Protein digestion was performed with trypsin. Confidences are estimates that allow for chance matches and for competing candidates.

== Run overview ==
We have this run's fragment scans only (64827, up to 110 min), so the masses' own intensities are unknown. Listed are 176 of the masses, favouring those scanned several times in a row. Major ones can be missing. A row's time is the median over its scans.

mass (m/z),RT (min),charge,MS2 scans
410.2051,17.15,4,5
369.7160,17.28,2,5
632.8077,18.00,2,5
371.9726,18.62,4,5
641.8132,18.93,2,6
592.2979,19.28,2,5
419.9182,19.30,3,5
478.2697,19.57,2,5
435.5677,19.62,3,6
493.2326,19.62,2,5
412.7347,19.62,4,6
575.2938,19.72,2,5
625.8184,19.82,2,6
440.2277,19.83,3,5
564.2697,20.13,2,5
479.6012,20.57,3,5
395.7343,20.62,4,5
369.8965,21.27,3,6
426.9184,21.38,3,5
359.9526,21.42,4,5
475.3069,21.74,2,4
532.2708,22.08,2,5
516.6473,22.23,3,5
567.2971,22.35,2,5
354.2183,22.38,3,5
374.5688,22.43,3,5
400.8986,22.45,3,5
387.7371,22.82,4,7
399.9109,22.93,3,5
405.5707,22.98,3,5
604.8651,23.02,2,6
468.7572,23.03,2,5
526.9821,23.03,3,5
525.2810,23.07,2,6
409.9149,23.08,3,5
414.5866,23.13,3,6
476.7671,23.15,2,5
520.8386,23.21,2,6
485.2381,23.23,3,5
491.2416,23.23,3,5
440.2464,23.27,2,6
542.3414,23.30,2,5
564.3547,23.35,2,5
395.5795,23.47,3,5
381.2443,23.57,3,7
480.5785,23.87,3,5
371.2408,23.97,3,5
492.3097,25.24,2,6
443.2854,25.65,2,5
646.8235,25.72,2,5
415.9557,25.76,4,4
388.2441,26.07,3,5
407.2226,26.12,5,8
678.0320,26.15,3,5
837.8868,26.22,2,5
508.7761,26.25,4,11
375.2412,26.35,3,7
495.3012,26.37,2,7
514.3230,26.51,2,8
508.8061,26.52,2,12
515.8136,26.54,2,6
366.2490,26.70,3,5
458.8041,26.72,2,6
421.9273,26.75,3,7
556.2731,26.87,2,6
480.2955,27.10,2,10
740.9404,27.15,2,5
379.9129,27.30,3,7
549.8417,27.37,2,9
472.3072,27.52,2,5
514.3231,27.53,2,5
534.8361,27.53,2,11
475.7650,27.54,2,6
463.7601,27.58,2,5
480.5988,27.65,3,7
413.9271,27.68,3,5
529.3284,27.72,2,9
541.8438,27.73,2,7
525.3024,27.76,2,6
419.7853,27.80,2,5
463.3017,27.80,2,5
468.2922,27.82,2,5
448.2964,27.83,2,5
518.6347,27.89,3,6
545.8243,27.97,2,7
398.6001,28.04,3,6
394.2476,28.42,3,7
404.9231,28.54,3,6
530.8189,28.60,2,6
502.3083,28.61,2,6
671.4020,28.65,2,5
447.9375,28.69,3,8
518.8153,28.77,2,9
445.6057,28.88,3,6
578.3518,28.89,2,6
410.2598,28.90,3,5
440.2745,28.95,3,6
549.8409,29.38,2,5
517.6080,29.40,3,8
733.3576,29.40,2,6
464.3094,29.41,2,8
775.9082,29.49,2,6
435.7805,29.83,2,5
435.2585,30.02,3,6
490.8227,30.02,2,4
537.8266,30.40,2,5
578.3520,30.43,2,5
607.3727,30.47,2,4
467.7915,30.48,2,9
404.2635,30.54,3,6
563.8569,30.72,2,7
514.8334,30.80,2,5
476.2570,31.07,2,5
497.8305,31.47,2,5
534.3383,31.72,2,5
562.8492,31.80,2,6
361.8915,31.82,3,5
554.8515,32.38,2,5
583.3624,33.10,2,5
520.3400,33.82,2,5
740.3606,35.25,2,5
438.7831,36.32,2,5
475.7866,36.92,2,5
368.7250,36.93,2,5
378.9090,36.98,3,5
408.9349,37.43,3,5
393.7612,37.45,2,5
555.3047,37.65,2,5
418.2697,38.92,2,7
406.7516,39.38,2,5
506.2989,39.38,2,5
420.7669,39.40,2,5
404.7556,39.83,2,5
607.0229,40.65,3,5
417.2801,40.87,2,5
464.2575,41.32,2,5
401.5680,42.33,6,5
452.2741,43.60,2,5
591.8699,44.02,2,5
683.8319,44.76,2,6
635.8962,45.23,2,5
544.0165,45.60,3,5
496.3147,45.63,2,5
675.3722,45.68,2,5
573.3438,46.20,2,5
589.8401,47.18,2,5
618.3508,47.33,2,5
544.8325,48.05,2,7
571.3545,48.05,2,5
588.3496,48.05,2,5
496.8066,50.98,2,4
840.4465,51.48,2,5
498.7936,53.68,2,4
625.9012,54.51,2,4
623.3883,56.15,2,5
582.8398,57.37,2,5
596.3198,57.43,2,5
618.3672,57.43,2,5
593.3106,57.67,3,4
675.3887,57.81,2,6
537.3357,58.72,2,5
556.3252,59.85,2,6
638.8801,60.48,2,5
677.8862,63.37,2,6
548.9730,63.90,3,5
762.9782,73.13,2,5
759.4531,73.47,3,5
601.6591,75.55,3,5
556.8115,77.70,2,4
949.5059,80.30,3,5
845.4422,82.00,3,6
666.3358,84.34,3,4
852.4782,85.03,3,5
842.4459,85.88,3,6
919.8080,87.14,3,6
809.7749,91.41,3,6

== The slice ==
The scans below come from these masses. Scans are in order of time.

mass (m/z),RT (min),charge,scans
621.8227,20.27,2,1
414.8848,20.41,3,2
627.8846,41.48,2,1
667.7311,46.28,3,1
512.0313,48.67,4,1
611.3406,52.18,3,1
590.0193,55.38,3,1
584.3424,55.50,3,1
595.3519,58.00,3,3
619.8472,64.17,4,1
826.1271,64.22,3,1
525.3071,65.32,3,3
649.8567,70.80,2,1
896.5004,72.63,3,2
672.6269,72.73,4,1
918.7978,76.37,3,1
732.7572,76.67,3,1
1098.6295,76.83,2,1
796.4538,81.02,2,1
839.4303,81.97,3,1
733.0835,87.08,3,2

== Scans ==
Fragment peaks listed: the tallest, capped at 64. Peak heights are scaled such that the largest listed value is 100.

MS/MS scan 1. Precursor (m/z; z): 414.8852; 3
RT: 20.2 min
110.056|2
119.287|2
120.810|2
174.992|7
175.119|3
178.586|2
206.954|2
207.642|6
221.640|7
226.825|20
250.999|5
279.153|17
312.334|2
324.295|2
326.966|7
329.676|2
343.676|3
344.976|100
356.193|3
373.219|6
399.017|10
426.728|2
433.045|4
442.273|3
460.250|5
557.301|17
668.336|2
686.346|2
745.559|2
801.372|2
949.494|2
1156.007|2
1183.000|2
Fragment assignments: y(1) +R (175.119); y(3) +PT (373.219); y(4) +S (460.250); y(7) +DEP (801.372); b(1) +(tmtpro)-H (442.273); b(1)++ (221.640); b(2) +D (557.301); b(2)++ (279.153); b(3) +E (686.346); b(3)++ (343.676); y(3)-NH3 (356.193); b(3)-H2O (668.336)
Sequence: (tmtpro)-HDEPSPTR
Chance of being right: 99%

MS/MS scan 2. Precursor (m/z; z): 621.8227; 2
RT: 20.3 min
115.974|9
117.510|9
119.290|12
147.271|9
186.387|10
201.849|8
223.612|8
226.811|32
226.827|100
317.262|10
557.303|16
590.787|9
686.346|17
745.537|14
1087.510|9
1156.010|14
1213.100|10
Fragment assignments: b(2) +(tmtpro)-HD (557.303); b(3) +E (686.346)
Sequence: (tmtpro)-HDEPSPTR
Chance of being right: 90%

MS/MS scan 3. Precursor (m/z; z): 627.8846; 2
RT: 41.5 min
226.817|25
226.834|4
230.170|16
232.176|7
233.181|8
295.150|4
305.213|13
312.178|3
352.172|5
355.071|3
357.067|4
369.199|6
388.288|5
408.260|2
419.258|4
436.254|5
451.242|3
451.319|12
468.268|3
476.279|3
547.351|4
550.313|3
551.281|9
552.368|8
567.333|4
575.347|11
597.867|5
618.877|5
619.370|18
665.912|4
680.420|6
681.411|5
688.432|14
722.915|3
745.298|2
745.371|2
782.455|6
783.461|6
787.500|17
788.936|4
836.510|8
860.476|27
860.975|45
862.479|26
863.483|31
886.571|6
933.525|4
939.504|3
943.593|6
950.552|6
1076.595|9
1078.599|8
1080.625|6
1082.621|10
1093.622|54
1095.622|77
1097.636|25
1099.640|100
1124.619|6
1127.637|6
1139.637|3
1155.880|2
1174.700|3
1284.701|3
Fragment assignments: y(2) +HR (312.178); y(3) +G (369.199); y(4) +V (468.268); y(5) +V (567.333); y(6) +I (680.420); y(8) +GV (836.510); b(1) +(tmtpro)-N (419.258); b(2) +G (476.279); b(3) +V (575.347); b(4) +I (688.432); b(5) +V (787.500); b(6) +V (886.571); b(7) +G (943.593); y(2)-NH3 (295.150); y(3)-NH3 (352.172); y(4)-NH3 (451.242); y(5)-NH3 (550.313); a(3) (547.351); prec-H2O++ (618.877); prec-NH3++ (619.370); whole tag (305.213)
Sequence: (tmtpro)-NGVIVVGHR
Chance of being right: 99%

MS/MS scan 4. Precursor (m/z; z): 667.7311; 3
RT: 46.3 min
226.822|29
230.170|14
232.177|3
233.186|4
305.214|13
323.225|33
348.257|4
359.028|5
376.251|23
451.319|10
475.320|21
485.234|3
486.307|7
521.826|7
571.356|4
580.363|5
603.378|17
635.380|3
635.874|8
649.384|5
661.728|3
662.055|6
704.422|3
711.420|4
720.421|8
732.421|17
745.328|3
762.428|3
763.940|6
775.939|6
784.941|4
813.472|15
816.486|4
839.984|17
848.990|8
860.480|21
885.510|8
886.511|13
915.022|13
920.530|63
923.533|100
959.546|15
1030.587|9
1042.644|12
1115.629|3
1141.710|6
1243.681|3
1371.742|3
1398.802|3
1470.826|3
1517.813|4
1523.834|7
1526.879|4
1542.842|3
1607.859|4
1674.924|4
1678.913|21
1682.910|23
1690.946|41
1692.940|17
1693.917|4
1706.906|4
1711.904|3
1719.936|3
Fragment assignments: y(1) +K(tmtpro) (451.319); y(2) +E (580.363); y(6)++ (635.380); y(7) +E (1398.802); y(9)++ +RA (813.472); b(1) +(tmtpro)-A (376.251); b(3) +RA (603.378); b(4) +E (732.421); b(8)++ (711.420); b(9)++ +E (775.939); a(1) (348.257); prec-H2O+++ (661.728); prec-NH3+++ (662.055); whole tag (305.214)
Sequence: (tmtpro)-ARAEK(tmtpro)AADEK(tmtpro)
Chance of being right: 80%
Next best: something unlisted - 20%

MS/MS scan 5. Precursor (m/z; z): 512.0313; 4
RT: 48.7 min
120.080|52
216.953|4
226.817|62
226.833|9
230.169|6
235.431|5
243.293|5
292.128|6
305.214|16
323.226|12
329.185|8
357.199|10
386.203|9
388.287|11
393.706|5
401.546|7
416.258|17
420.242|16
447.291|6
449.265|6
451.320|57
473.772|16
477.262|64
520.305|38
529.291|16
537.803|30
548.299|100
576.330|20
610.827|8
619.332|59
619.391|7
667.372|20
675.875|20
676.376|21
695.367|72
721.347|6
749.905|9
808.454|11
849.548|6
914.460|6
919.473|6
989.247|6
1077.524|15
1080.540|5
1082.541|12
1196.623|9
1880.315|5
Fragment assignments: y(1) +K(tmtpro) (451.320); y(4)++ +SHR (416.258); y(5)++ +D (473.772); y(6)++ +Q (537.803); y(7)++ +Y (619.332); y(8)++ +L (675.875); b(1) +(tmtpro)-D (420.242); b(2) +G (477.262); b(3) +A (548.299); b(4) +F (695.367); b(5) +L (808.454); y(6)-NH3++ (529.291); b(7)-NH3 (1082.541); a(2) (449.265); a(3) (520.305); a(4) (667.372); internal-YQ (292.128); imm F (120.080); whole tag (305.214); y(8)++ isotope (676.376)
Sequence: (tmtpro)-DGAFLYQDSHRK(tmtpro)
Chance of being right: 99%

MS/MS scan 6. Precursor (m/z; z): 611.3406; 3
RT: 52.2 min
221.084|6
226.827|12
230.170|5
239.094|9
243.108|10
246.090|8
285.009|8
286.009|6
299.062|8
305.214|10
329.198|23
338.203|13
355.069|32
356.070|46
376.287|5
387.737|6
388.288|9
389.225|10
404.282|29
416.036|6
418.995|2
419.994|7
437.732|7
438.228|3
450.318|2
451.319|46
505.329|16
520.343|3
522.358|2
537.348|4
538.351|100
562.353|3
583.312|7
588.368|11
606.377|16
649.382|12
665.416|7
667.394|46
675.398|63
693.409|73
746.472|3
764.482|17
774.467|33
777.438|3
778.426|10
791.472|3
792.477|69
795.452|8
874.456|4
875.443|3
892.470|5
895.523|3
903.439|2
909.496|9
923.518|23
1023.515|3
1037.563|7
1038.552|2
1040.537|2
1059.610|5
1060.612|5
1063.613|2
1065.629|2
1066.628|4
Fragment assignments: y(1) +K(tmtpro) (451.319); y(2) +S (538.351); y(3) +E (667.394); y(4) +Q (795.452); y(5) +N (909.496); y(6) +M (1040.537); b(1) +(tmtpro)-V (404.282); b(2) +T (505.329); b(3) +T (606.377); b(4) +S (693.409); b(5) +V (792.477); b(6) +M (923.518); b(7) +N (1037.563); y(2)-H2O (520.343); y(3)-H2O (649.382); y(4)-H2O (777.438); y(4)-NH3 (778.426); y(4)-H2O++ (389.225); y(5)-NH3 (892.470); y(6)-NH3 (1023.515); b(3)-H2O (588.368); b(4)-H2O (675.398); b(5)-H2O (774.467); a(1) (376.287); a(4) (665.416); a(5) (764.482); a(6) (895.523); internal-NQ (243.108); internal-MN (246.090); whole tag (305.214)
Sequence: (tmtpro)-VTTSVMNQESK(tmtpro)
Chance of being right: 99%

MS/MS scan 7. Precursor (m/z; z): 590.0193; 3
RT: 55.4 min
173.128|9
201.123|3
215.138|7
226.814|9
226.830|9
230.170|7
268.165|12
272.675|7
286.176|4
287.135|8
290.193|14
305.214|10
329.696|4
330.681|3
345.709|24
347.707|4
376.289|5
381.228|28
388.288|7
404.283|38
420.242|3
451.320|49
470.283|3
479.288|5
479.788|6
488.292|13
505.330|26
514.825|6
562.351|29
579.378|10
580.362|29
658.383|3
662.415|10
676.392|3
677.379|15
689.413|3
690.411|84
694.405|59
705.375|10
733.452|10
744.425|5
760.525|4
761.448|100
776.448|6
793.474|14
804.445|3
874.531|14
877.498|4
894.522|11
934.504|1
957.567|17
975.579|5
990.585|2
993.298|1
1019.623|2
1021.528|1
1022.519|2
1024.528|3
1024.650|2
Fragment assignments: y(1) +K(tmtpro) (451.320); y(2) +E (580.362); y(3) +N (694.405); y(3)++ (347.707); y(4) +V (793.474); y(5) +T (894.522); b(1) +(tmtpro)-V (404.283); b(2) +T (505.330); b(3) +G (562.351); b(4) +Q (690.411); b(5) +A (761.448); b(6) +L (874.531); b(7) +T (975.579); y(3)-H2O (676.392); y(3)-NH3 (677.379); y(4)-NH3 (776.448); y(5)-NH3 (877.498); y(6)-NH3 (990.585); b(5)-NH3 (744.425); b(7)-H2O (957.567); a(1) (376.289); a(4) (662.415); a(5) (733.452); internal-TV-CO (173.128); internal-TV (201.123); internal-LT (215.138); internal-ALT-H2O (268.165); internal-ALT (286.176); internal-TGQ (287.135); whole tag (305.214)
Sequence: (tmtpro)-VTGQALTVNEK(tmtpro)
Chance of being right: 99%

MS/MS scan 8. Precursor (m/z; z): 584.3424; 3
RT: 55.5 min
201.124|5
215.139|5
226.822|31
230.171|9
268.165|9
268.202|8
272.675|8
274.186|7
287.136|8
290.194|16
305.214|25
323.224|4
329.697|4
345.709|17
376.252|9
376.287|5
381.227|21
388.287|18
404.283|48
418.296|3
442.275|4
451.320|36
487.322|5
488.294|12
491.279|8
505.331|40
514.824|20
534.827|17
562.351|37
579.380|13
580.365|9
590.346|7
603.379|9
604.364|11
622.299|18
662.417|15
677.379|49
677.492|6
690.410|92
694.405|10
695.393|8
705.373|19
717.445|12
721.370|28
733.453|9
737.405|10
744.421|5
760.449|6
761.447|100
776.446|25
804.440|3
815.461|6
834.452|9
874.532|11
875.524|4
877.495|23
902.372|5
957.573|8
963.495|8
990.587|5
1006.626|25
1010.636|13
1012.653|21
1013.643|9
Compared with scan 7, this peptide measures about 17.03 Da lighter. The peaks in common include that scan's b(1), b(2), b(3), b(4), b(5), b(6), y(1) and y(2). Moved by the same mass: scan 7's y(3) to 677.379, y(4) to 776.446, y(5) to 877.495.
Fragment assignments: y(1) +K(tmtpro) (451.320); y(2) +E (580.365); y(3) +N(-nh3) (677.379); y(4) +V (776.446); y(5) +T (877.495); y(6) +L (990.587); b(1) +(tmtpro)-V (404.283); b(2) +T (505.331); b(3) +G (562.351); b(4) +Q (690.410); b(5) +A (761.447); b(6) +L (874.532); b(2)-H2O (487.322); b(5)-NH3 (744.421); b(7)-H2O (957.573); a(1) (376.287); a(4) (662.417); a(5) (733.453); internal-TV (201.124); internal-LT (215.139); internal-TGQ (287.136); whole tag (305.214)
Sequence: (tmtpro)-VTGQALTVN(-nh3)EK(tmtpro)
Chance of being right: 70%
Next best: something unlisted - 30%

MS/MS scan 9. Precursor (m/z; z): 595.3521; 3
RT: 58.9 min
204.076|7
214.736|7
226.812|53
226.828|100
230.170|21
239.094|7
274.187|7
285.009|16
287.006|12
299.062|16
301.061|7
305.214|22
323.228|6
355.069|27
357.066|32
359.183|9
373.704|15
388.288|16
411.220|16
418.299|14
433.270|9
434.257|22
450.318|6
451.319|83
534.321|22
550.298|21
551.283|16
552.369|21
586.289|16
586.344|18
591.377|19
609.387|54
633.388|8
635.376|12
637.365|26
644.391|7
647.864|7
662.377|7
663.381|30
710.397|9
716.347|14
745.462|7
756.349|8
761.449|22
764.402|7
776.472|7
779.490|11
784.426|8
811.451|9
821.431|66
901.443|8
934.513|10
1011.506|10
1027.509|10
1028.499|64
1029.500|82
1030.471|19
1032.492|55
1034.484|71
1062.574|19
Fragment assignments: y(1) +K(tmtpro) (451.319); y(2) +T (552.369); y(3) +G (609.387); y(5) +GI (779.490); b(3) +(tmtpro)-GTA (534.321); b(4) +T (635.376); b(5) +Q(deam) (764.402); b(6) +G (821.431); b(7) +I (934.513); b(9) +AG (1062.574); y(3)-H2O (591.377); whole tag (305.214)
Sequence: (tmtpro)-GTATQ(deam)GIAGIGTK(tmtpro)
Chance of being right: 98%

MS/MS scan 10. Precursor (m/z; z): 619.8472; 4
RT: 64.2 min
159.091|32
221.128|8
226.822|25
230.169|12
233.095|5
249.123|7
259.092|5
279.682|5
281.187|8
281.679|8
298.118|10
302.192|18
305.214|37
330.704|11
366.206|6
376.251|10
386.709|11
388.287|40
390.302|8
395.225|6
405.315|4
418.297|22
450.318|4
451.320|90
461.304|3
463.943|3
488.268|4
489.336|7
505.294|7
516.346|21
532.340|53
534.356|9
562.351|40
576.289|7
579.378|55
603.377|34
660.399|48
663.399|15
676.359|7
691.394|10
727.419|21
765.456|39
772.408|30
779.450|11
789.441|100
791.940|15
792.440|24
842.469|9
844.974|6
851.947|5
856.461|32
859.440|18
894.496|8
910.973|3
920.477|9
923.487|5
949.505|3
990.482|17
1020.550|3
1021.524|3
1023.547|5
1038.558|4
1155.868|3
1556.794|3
Fragment assignments: y(1) +K(tmtpro) (451.320); y(2) +Q (579.378); y(3) +W (765.456); y(4) +E (894.496); y(5) +E (1023.547); b(1) +(tmtpro)-I (418.297); b(2) +N (532.340); b(3) +A (603.377); b(4) +G (660.399); b(5) +E (789.441); b(6) +M (920.477); b(7) +T (1021.524); b(8)++ +K(tmtpro) (727.419); b(9)++ +E (791.940); b(10)++ +E (856.461); b(11)++ +W (949.505); y(2)-NH3 (562.351); y(2)-NH3++ (281.679); b(5)-NH3 (772.408); a(1) (390.302); internal-MT (233.095); internal-EE (259.092); internal-TK(tmtpro)-H2O (516.346); internal-TK(tmtpro) (534.356); internal-TK(tmtpro)E (663.399); internal-K(tmtpro)EE (691.394); internal-TK(tmtpro)EE (792.440); imm W (159.091); whole tag (305.214)
Sequence: (tmtpro)-INAGEMTK(tmtpro)EEWQK(tmtpro)
Chance of being right: 99%

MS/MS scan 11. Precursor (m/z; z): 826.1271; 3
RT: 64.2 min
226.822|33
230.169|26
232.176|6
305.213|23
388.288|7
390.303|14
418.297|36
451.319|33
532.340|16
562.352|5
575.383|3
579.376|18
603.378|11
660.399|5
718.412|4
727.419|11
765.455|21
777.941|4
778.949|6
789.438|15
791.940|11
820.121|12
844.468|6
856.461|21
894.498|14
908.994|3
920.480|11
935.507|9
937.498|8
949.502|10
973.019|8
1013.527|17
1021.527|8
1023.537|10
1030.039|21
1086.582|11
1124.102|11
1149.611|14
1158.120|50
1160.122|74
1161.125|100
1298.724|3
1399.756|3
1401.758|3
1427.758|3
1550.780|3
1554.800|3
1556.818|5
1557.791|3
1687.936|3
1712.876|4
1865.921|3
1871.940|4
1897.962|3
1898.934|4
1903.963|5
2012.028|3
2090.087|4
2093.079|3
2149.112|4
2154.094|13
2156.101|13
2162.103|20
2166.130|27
The same neutral mass as scan 10, in a different charge state and at about the same time. Recurring here: scan 10's b(9)++, b(10)++, b(11)++, y(1), y(2), y(3), y(4) and y(5).
Fragment assignments: y(1) +K(tmtpro) (451.319); y(2) +Q (579.376); y(3) +W (765.455); y(4) +E (894.498); y(5) +E (1023.537); y(7)++ +TK(tmtpro) (778.949); y(8) +M (1687.936); y(8)++ (844.468); y(9)++ +E (908.994); y(10)++ +G (937.498); y(11)++ +A (973.019); y(12)++ +N (1030.039); b(1) +(tmtpro)-I (418.297); b(2) +N (532.340); b(3) +A (603.378); b(4) +G (660.399); b(5) +E (789.438); b(6) +M (920.480); b(7) +T (1021.527); b(8)++ +K(tmtpro) (727.419); b(9)++ +E (791.940); b(10)++ +E (856.461); b(11)++ +W (949.502); b(12)++ +Q (1013.527); y(2)-NH3 (562.352); b(8)-H2O++ (718.412); a(1) (390.303); a(3) (575.383); prec-H2O+++ (820.121); whole tag (305.213)
Sequence: (tmtpro)-INAGEMTK(tmtpro)EEWQK(tmtpro)
Chance of being right: 99%

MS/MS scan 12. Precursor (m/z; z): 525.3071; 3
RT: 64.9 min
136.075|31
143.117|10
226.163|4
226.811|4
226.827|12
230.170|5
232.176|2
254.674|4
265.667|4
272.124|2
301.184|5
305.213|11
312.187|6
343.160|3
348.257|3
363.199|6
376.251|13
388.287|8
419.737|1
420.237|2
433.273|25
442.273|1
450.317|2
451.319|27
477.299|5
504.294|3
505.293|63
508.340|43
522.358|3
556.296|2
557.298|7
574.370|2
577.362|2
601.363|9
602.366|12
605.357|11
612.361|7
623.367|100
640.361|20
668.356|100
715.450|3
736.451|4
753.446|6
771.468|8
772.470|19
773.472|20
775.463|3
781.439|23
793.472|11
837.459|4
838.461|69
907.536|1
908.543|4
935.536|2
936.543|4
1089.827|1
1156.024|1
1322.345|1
Fragment assignments: y(1) +K(tmtpro) (451.319); y(1)++ (226.163); y(2) +G (508.340); y(2)++ (254.674); y(3) +N(deam) (623.367); y(3)++ (312.187); y(4) +L (736.451); y(5) +G (793.472); b(1) +(tmtpro)-A (376.251); b(2) +E (505.293); b(3) +Y (668.356); b(4) +L (781.439); b(5) +G (838.461); y(3)-H2O (605.357); a(1) (348.257); a(2) (477.299); a(3) (640.361); a(4) (753.446); internal-GLN(deam)G (343.160); imm Y (136.075); whole tag (305.213)
Sequence: (tmtpro)-AEYLGLN(deam)GK(tmtpro)
Chance of being right: 99%

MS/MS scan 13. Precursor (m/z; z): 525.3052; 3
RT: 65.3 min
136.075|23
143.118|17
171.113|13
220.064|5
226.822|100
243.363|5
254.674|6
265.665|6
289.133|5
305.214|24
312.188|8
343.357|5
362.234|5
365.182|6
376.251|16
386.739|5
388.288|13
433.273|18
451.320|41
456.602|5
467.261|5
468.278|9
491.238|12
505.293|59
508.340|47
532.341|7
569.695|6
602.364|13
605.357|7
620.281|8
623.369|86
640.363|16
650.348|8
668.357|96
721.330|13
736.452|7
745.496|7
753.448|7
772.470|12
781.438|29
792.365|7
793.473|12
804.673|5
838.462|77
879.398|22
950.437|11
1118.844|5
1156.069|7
The same precursor as scan 12 and at about the same time. The peaks in common include scan 12's b(5), y(1), y(2), y(2)++, y(3), y(3)++, y(4) and y(5).
Fragment assignments: y(1) +K(tmtpro) (451.320); y(2) +G (508.340); y(2)++ (254.674); y(3) +N(deam) (623.369); y(3)++ (312.188); y(4) +L (736.452); y(5) +G (793.473); b(1) +(tmtpro)-A (376.251); b(2) +E (505.293); b(3) +Y (668.357); b(4) +L (781.438); b(5) +G (838.462); y(3)-H2O (605.357); b(3)-H2O (650.348); a(3) (640.363); a(4) (753.448); internal-LG-CO (143.118); internal-LG (171.113); imm Y (136.075); whole tag (305.214)
Sequence: (tmtpro)-AEYLGLN(deam)GK(tmtpro)
Chance of being right: 99%

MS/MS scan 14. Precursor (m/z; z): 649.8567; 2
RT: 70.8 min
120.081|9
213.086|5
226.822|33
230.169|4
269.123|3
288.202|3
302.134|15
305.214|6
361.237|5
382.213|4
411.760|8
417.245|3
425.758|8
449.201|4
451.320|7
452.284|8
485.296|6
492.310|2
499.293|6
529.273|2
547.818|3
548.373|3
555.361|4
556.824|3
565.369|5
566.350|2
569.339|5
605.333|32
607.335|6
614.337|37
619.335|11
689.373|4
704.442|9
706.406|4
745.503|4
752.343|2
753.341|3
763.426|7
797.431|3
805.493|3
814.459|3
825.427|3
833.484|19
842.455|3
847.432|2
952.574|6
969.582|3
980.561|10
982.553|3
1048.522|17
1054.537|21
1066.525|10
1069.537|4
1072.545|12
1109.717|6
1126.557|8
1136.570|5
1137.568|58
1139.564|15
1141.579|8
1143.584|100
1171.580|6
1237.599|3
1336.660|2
Fragment assignments: y(3) +PDA (302.134); y(4) +F (449.201); y(7) +IRE (847.432); b(1) +(tmtpro)-F (452.284); b(2) +I (565.369); b(4)++ +RE (425.758); b(5)++ +F (499.293); b(6)++ +P (547.818); b(7)++ +D (605.333); b(3)-NH3 (704.442); b(4)-NH3 (833.484); b(4)-NH3++ (417.245); b(5)-NH3 (980.561); imm F (120.081); whole tag (305.214)
Sequence: (tmtpro)-FIREFPDA
Chance of being right: 98%

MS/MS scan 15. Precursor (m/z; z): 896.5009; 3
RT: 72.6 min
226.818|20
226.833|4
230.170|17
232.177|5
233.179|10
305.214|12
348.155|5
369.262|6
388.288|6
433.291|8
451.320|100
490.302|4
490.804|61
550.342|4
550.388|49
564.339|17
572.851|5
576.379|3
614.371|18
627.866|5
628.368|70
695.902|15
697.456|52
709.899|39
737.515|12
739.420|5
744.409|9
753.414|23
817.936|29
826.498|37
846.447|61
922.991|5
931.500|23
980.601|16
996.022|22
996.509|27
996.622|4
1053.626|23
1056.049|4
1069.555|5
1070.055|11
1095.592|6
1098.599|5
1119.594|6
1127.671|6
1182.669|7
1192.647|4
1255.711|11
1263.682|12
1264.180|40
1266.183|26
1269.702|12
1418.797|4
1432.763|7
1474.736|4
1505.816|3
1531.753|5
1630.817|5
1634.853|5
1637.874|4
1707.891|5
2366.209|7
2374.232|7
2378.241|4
Fragment assignments: y(1) +K(tmtpro) (451.320); y(2) +V (550.388); y(3) +F (697.456); y(4) +E (826.498); y(7) +GVA (1053.626); y(8) +E (1182.669); y(9) +S (1269.702); y(10) +Y (1432.763); y(12) +FQ (1707.891); b(1) +(tmtpro)-K(tmtpro) (737.515); b(1)++ (369.262); b(2)++ +Q (433.291); b(3) +D (980.601); b(3)++ (490.804); b(4) +F (1127.671); b(4)++ (564.339); b(5)++ +Q (628.368); b(6) +Y (1418.797); b(6)++ (709.899); b(7) +S (1505.816); b(7)++ (753.414); b(8) +E (1634.853); b(8)++ (817.936); b(9)++ +G (846.447); b(11)++ +VA (931.500); b(12)++ +E (996.022); b(13)++ +F (1069.555); b(7)-H2O++ (744.409); b(11)-NH3++ (922.991); internal-AEF (348.155); whole tag (305.214); b(13)++ isotope (1070.055)
Sequence: (tmtpro)-K(tmtpro)QDFQYSEGVAEFVK(tmtpro)
Chance of being right: 99%

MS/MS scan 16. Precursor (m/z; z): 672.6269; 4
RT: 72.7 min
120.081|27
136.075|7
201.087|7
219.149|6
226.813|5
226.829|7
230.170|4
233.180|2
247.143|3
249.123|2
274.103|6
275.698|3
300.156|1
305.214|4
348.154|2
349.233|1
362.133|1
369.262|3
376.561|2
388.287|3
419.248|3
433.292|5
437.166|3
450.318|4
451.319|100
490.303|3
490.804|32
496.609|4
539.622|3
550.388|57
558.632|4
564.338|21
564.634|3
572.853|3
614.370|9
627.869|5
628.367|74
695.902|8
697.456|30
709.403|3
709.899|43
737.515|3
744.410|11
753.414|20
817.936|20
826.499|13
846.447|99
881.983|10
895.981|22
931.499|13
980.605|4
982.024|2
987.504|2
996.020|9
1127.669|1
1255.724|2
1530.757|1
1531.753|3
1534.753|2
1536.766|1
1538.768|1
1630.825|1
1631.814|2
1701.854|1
Same neutral mass as scan 15, at another charge and at about the same time. Recurring here: scan 15's b(8)++, b(9)++, b(11)++, b(12)++, y(1), y(2), y(3) and y(4).
Fragment assignments: y(1) +K(tmtpro) (451.319); y(2) +V (550.388); y(2)++ (275.698); y(3) +F (697.456); y(3)++ (349.233); y(4) +E (826.499); b(1) +(tmtpro)-K(tmtpro) (737.515); b(1)++ (369.262); b(2)++ +Q (433.292); b(3) +D (980.605); b(3)++ (490.804); b(4) +F (1127.669); b(4)++ (564.338); b(5) +Q (1255.724); b(5)++ (628.367); b(6)++ +Y (709.899); b(7)++ +S (753.414); b(8)++ +E (817.936); b(9)++ +G (846.447); b(10)++ +V (895.981); b(11)++ +A (931.499); b(12)++ +E (996.020); b(7)-H2O++ (744.410); b(12)-NH3++ (987.504); internal-AE (201.087); internal-FV-CO (219.149); internal-FV (247.143); internal-SEG (274.103); internal-VAE (300.156); internal-AEF (348.154); internal-YSEG (437.166); imm F (120.081); imm Y (136.075); whole tag (305.214)
Sequence: (tmtpro)-K(tmtpro)QDFQYSEGVAEFVK(tmtpro)
Chance of being right: 99%

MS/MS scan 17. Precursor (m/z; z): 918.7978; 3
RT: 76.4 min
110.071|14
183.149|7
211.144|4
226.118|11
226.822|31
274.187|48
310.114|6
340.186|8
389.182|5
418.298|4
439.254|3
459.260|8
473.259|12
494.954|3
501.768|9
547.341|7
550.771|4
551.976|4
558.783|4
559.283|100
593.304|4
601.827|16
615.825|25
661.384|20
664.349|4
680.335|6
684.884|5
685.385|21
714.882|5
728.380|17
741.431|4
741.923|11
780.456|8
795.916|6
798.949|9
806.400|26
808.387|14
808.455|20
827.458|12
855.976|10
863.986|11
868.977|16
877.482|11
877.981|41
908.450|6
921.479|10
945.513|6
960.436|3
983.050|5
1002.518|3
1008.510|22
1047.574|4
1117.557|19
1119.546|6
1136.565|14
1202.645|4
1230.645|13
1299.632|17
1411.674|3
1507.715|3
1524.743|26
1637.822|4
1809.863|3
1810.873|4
Fragment assignments: y(2) +VR (274.187); y(5) +GFD (593.304); y(6) +S (680.335); y(8) +GA (808.387); y(9) +L (921.479); y(10) +S (1008.510); y(11) +Q (1136.565); y(12) +Y (1299.632); y(14) +PQ (1524.743); y(15) +L (1637.822); y(17) +GD (1809.863); b(1) +(tmtpro)-L (418.298); b(2) +E (547.341); b(3) +N (661.384); b(4) +F (808.455); b(5) +H (945.513); b(5)++ (473.259); b(6)++ +G (501.768); b(7) +D (1117.557); b(7)++ (559.283); b(8) +L (1230.645); b(8)++ (615.825); b(9)++ +P (664.349); b(10)++ +Q (728.380); y(11)-NH3 (1119.546); y(14)-NH3 (1507.715); b(7)-NH3++ (550.771); b(13)-H2O++ (908.450); a(4) (780.456); a(8) (1202.645); internal-LP-CO (183.149); internal-LP (211.144); internal-PQ (226.118); internal-HGD (310.114); internal-PQY (389.182); imm H (110.071); y(17) isotope (1810.873)
Sequence: (tmtpro)-LENFHGDLPQYQSLGASGFDVR
Chance of being right: 99%

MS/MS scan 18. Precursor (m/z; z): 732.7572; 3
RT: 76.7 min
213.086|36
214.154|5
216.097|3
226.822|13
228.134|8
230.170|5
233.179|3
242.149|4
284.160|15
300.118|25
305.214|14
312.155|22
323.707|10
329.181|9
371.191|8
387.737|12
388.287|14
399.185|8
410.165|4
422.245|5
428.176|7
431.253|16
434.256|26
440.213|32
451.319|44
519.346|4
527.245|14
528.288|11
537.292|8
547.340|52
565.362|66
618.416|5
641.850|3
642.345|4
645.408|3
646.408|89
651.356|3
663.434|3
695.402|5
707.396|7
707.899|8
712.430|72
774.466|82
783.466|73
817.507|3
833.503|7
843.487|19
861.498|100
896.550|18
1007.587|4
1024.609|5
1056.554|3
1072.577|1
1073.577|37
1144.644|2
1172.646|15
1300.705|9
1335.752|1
Fragment assignments: y(1) +K(tmtpro) (451.319); y(2) +N (565.362); y(3) +F (712.430); y(4) +A (783.466); y(5) +I (896.550); y(6) +Q (1024.609); y(9) +PDV (1335.752); b(1) +(tmtpro)-E (434.256); b(2) +L (547.340); b(3) +V (646.408); b(4) +Q (774.466); b(5) +S (861.498); b(7) +PD (1073.577); b(8) +V (1172.646); b(9) +Q (1300.705); y(3)-NH3 (695.402); y(6)-NH3 (1007.587); b(5)-H2O (843.487); b(7)-NH3 (1056.554); a(2) (519.346); a(3) (618.416); a(5) (833.503); a(8) (1144.644); internal-PD (213.086); internal-QI-CO (214.154); internal-QS (216.097); internal-VQ (228.134); internal-QI (242.149); internal-SPD (300.118); internal-PDV (312.155); internal-SPDV (399.185); internal-QSPD (428.176); internal-PDVQ (440.213); whole tag (305.214)
Sequence: (tmtpro)-ELVQSPDVQIAFNK(tmtpro)
Chance of being right: 99%

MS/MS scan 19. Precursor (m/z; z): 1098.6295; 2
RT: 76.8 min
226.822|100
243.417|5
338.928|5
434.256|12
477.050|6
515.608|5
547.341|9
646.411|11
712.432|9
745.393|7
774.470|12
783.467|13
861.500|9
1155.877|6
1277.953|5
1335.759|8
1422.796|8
Same neutral mass as scan 18, at another charge and at about the same time. Recurring here: that scan's b(1), b(2), b(3), b(4), b(5), y(3), y(4) and y(9).
Fragment assignments: y(3) +FNK(tmtpro) (712.432); y(4) +A (783.467); y(9) (1335.759); y(10) +S (1422.796); b(1) +(tmtpro)-E (434.256); b(2) +L (547.341); b(3) +V (646.411); b(4) +Q (774.470); b(5) +S (861.500)
Sequence: (tmtpro)-ELVQSPDVQIAFNK(tmtpro)
Chance of being right: 99%

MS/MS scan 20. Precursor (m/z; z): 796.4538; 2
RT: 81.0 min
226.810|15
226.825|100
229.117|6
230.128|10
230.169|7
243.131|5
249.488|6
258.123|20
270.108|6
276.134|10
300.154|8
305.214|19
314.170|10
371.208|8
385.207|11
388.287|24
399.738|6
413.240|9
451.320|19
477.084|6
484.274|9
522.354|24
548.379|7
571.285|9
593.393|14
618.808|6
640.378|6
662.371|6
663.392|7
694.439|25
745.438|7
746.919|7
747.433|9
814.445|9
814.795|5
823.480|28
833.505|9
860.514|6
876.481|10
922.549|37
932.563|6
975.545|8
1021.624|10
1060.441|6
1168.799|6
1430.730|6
Fragment assignments: y(2) +K(tmtpro)A (522.354); y(3) +A (593.393); y(4) +T (694.439); y(5) +E (823.480); y(6) +V (922.549); y(7) +V (1021.624); b(2) +WA (258.123); b(3) +L (371.208); b(5) +AE (571.285); a(2) (230.128); internal-AEV (300.154); internal-LAE (314.170); internal-ALAE (385.207); internal-LAEV (413.240); whole tag (305.214)
Sequence: WALAEVVETAK(tmtpro)A
Chance of being right: 99%

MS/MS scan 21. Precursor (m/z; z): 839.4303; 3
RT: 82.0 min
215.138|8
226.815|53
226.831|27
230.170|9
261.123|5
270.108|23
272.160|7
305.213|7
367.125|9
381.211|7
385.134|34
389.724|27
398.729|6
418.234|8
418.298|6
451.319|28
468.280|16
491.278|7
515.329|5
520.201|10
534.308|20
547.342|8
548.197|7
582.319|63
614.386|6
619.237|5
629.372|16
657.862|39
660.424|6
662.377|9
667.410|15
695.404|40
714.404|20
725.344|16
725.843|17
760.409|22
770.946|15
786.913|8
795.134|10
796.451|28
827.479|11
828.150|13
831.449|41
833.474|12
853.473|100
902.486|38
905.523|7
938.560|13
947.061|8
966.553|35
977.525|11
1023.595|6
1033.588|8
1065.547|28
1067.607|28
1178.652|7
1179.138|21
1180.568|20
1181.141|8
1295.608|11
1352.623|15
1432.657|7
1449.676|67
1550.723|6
Fragment assignments: y(4) (515.329); y(5) +N (629.372); y(6) +M (760.409); y(7) +A (831.449); y(8) +A (902.486); y(9) +Y (1065.547); y(10) +D (1180.568); y(11) +D (1295.608); y(12) +G (1352.623); y(13) +P (1449.676); y(13)++ (725.344); y(14) +T (1550.723); b(1) +(tmtpro)-Y (468.280); b(2) +N (582.319); b(3) +I (695.404); b(4) +T (796.451); b(5) +G (853.473); b(6) +I (966.553); b(7) +T (1067.607); y(13)-NH3 (1432.657); a(3) (667.410); a(6) (938.560); internal-IT (215.138); internal-PGD (270.108); internal-ITG (272.160); internal-PGDD (385.134); internal-PGDDY (548.197); internal-PGDDYA (619.237); whole tag (305.213); y(13)++ isotope (725.843)
Sequence: (tmtpro)-YNITGITPGDDYAAMNQVLR
Chance of being right: 99%

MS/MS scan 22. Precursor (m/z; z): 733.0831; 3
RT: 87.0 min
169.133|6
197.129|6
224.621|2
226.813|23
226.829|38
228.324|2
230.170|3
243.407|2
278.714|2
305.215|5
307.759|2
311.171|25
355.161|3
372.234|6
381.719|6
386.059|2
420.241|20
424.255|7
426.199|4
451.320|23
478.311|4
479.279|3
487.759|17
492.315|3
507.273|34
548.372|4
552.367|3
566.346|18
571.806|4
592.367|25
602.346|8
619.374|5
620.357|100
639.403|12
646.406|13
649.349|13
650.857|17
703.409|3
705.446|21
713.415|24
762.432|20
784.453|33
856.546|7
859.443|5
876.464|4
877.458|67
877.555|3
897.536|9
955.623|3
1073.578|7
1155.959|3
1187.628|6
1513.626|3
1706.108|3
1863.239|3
Compared with scan 18, this peptide measures about 0.98 Da heavier. The peaks in common include that scan's b(3), b(7) and y(1). Moved by the same mass: scan 18's y(2) to 566.346, y(3) to 713.415, y(4) to 784.453, y(5) to 897.536.
Fragment assignments: y(1) +K(tmtpro) (451.320); y(2) +N(deam) (566.346); y(3) +F (713.415); y(4) +A (784.453); y(5) +I (897.536); b(3) +(tmtpro)-ELV (646.406); b(7) (1073.578); whole tag (305.215)
Sequence: (tmtpro)-ELVQSPDVQIAFN(deam)K(tmtpro)
Chance of being right: 99%

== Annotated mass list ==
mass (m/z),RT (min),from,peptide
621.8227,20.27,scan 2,(tmtpro)-HDEPSPTR
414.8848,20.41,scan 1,(tmtpro)-HDEPSPTR
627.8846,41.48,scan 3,(tmtpro)-NGVIVVGHR
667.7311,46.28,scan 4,(tmtpro)-ARAEK(tmtpro)AADEK(tmtpro) (uncertain)
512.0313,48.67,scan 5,(tmtpro)-DGAFLYQDSHRK(tmtpro)
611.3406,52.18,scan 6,(tmtpro)-VTTSVMNQESK(tmtpro)
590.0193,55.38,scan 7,(tmtpro)-VTGQALTVNEK(tmtpro)
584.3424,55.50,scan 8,(tmtpro)-VTGQALTVN(-nh3)EK(tmtpro) (uncertain)
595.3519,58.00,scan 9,(tmtpro)-GTATQ(deam)GIAGIGTK(tmtpro)
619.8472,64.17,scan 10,(tmtpro)-INAGEMTK(tmtpro)EEWQK(tmtpro)
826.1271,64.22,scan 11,(tmtpro)-INAGEMTK(tmtpro)EEWQK(tmtpro)
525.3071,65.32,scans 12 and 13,(tmtpro)-AEYLGLN(deam)GK(tmtpro)
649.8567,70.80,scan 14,(tmtpro)-FIREFPDA
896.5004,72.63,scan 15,(tmtpro)-K(tmtpro)QDFQYSEGVAEFVK(tmtpro)
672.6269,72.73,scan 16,(tmtpro)-K(tmtpro)QDFQYSEGVAEFVK(tmtpro)
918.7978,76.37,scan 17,(tmtpro)-LENFHGDLPQYQSLGASGFDVR
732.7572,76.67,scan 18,(tmtpro)-ELVQSPDVQIAFNK(tmtpro)
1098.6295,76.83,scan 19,(tmtpro)-ELVQSPDVQIAFNK(tmtpro)
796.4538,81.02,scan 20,WALAEVVETAK(tmtpro)A
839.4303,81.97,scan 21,(tmtpro)-YNITGITPGDDYAAMNQVLR
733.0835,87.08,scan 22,(tmtpro)-ELVQSPDVQIAFN(deam)K(tmtpro)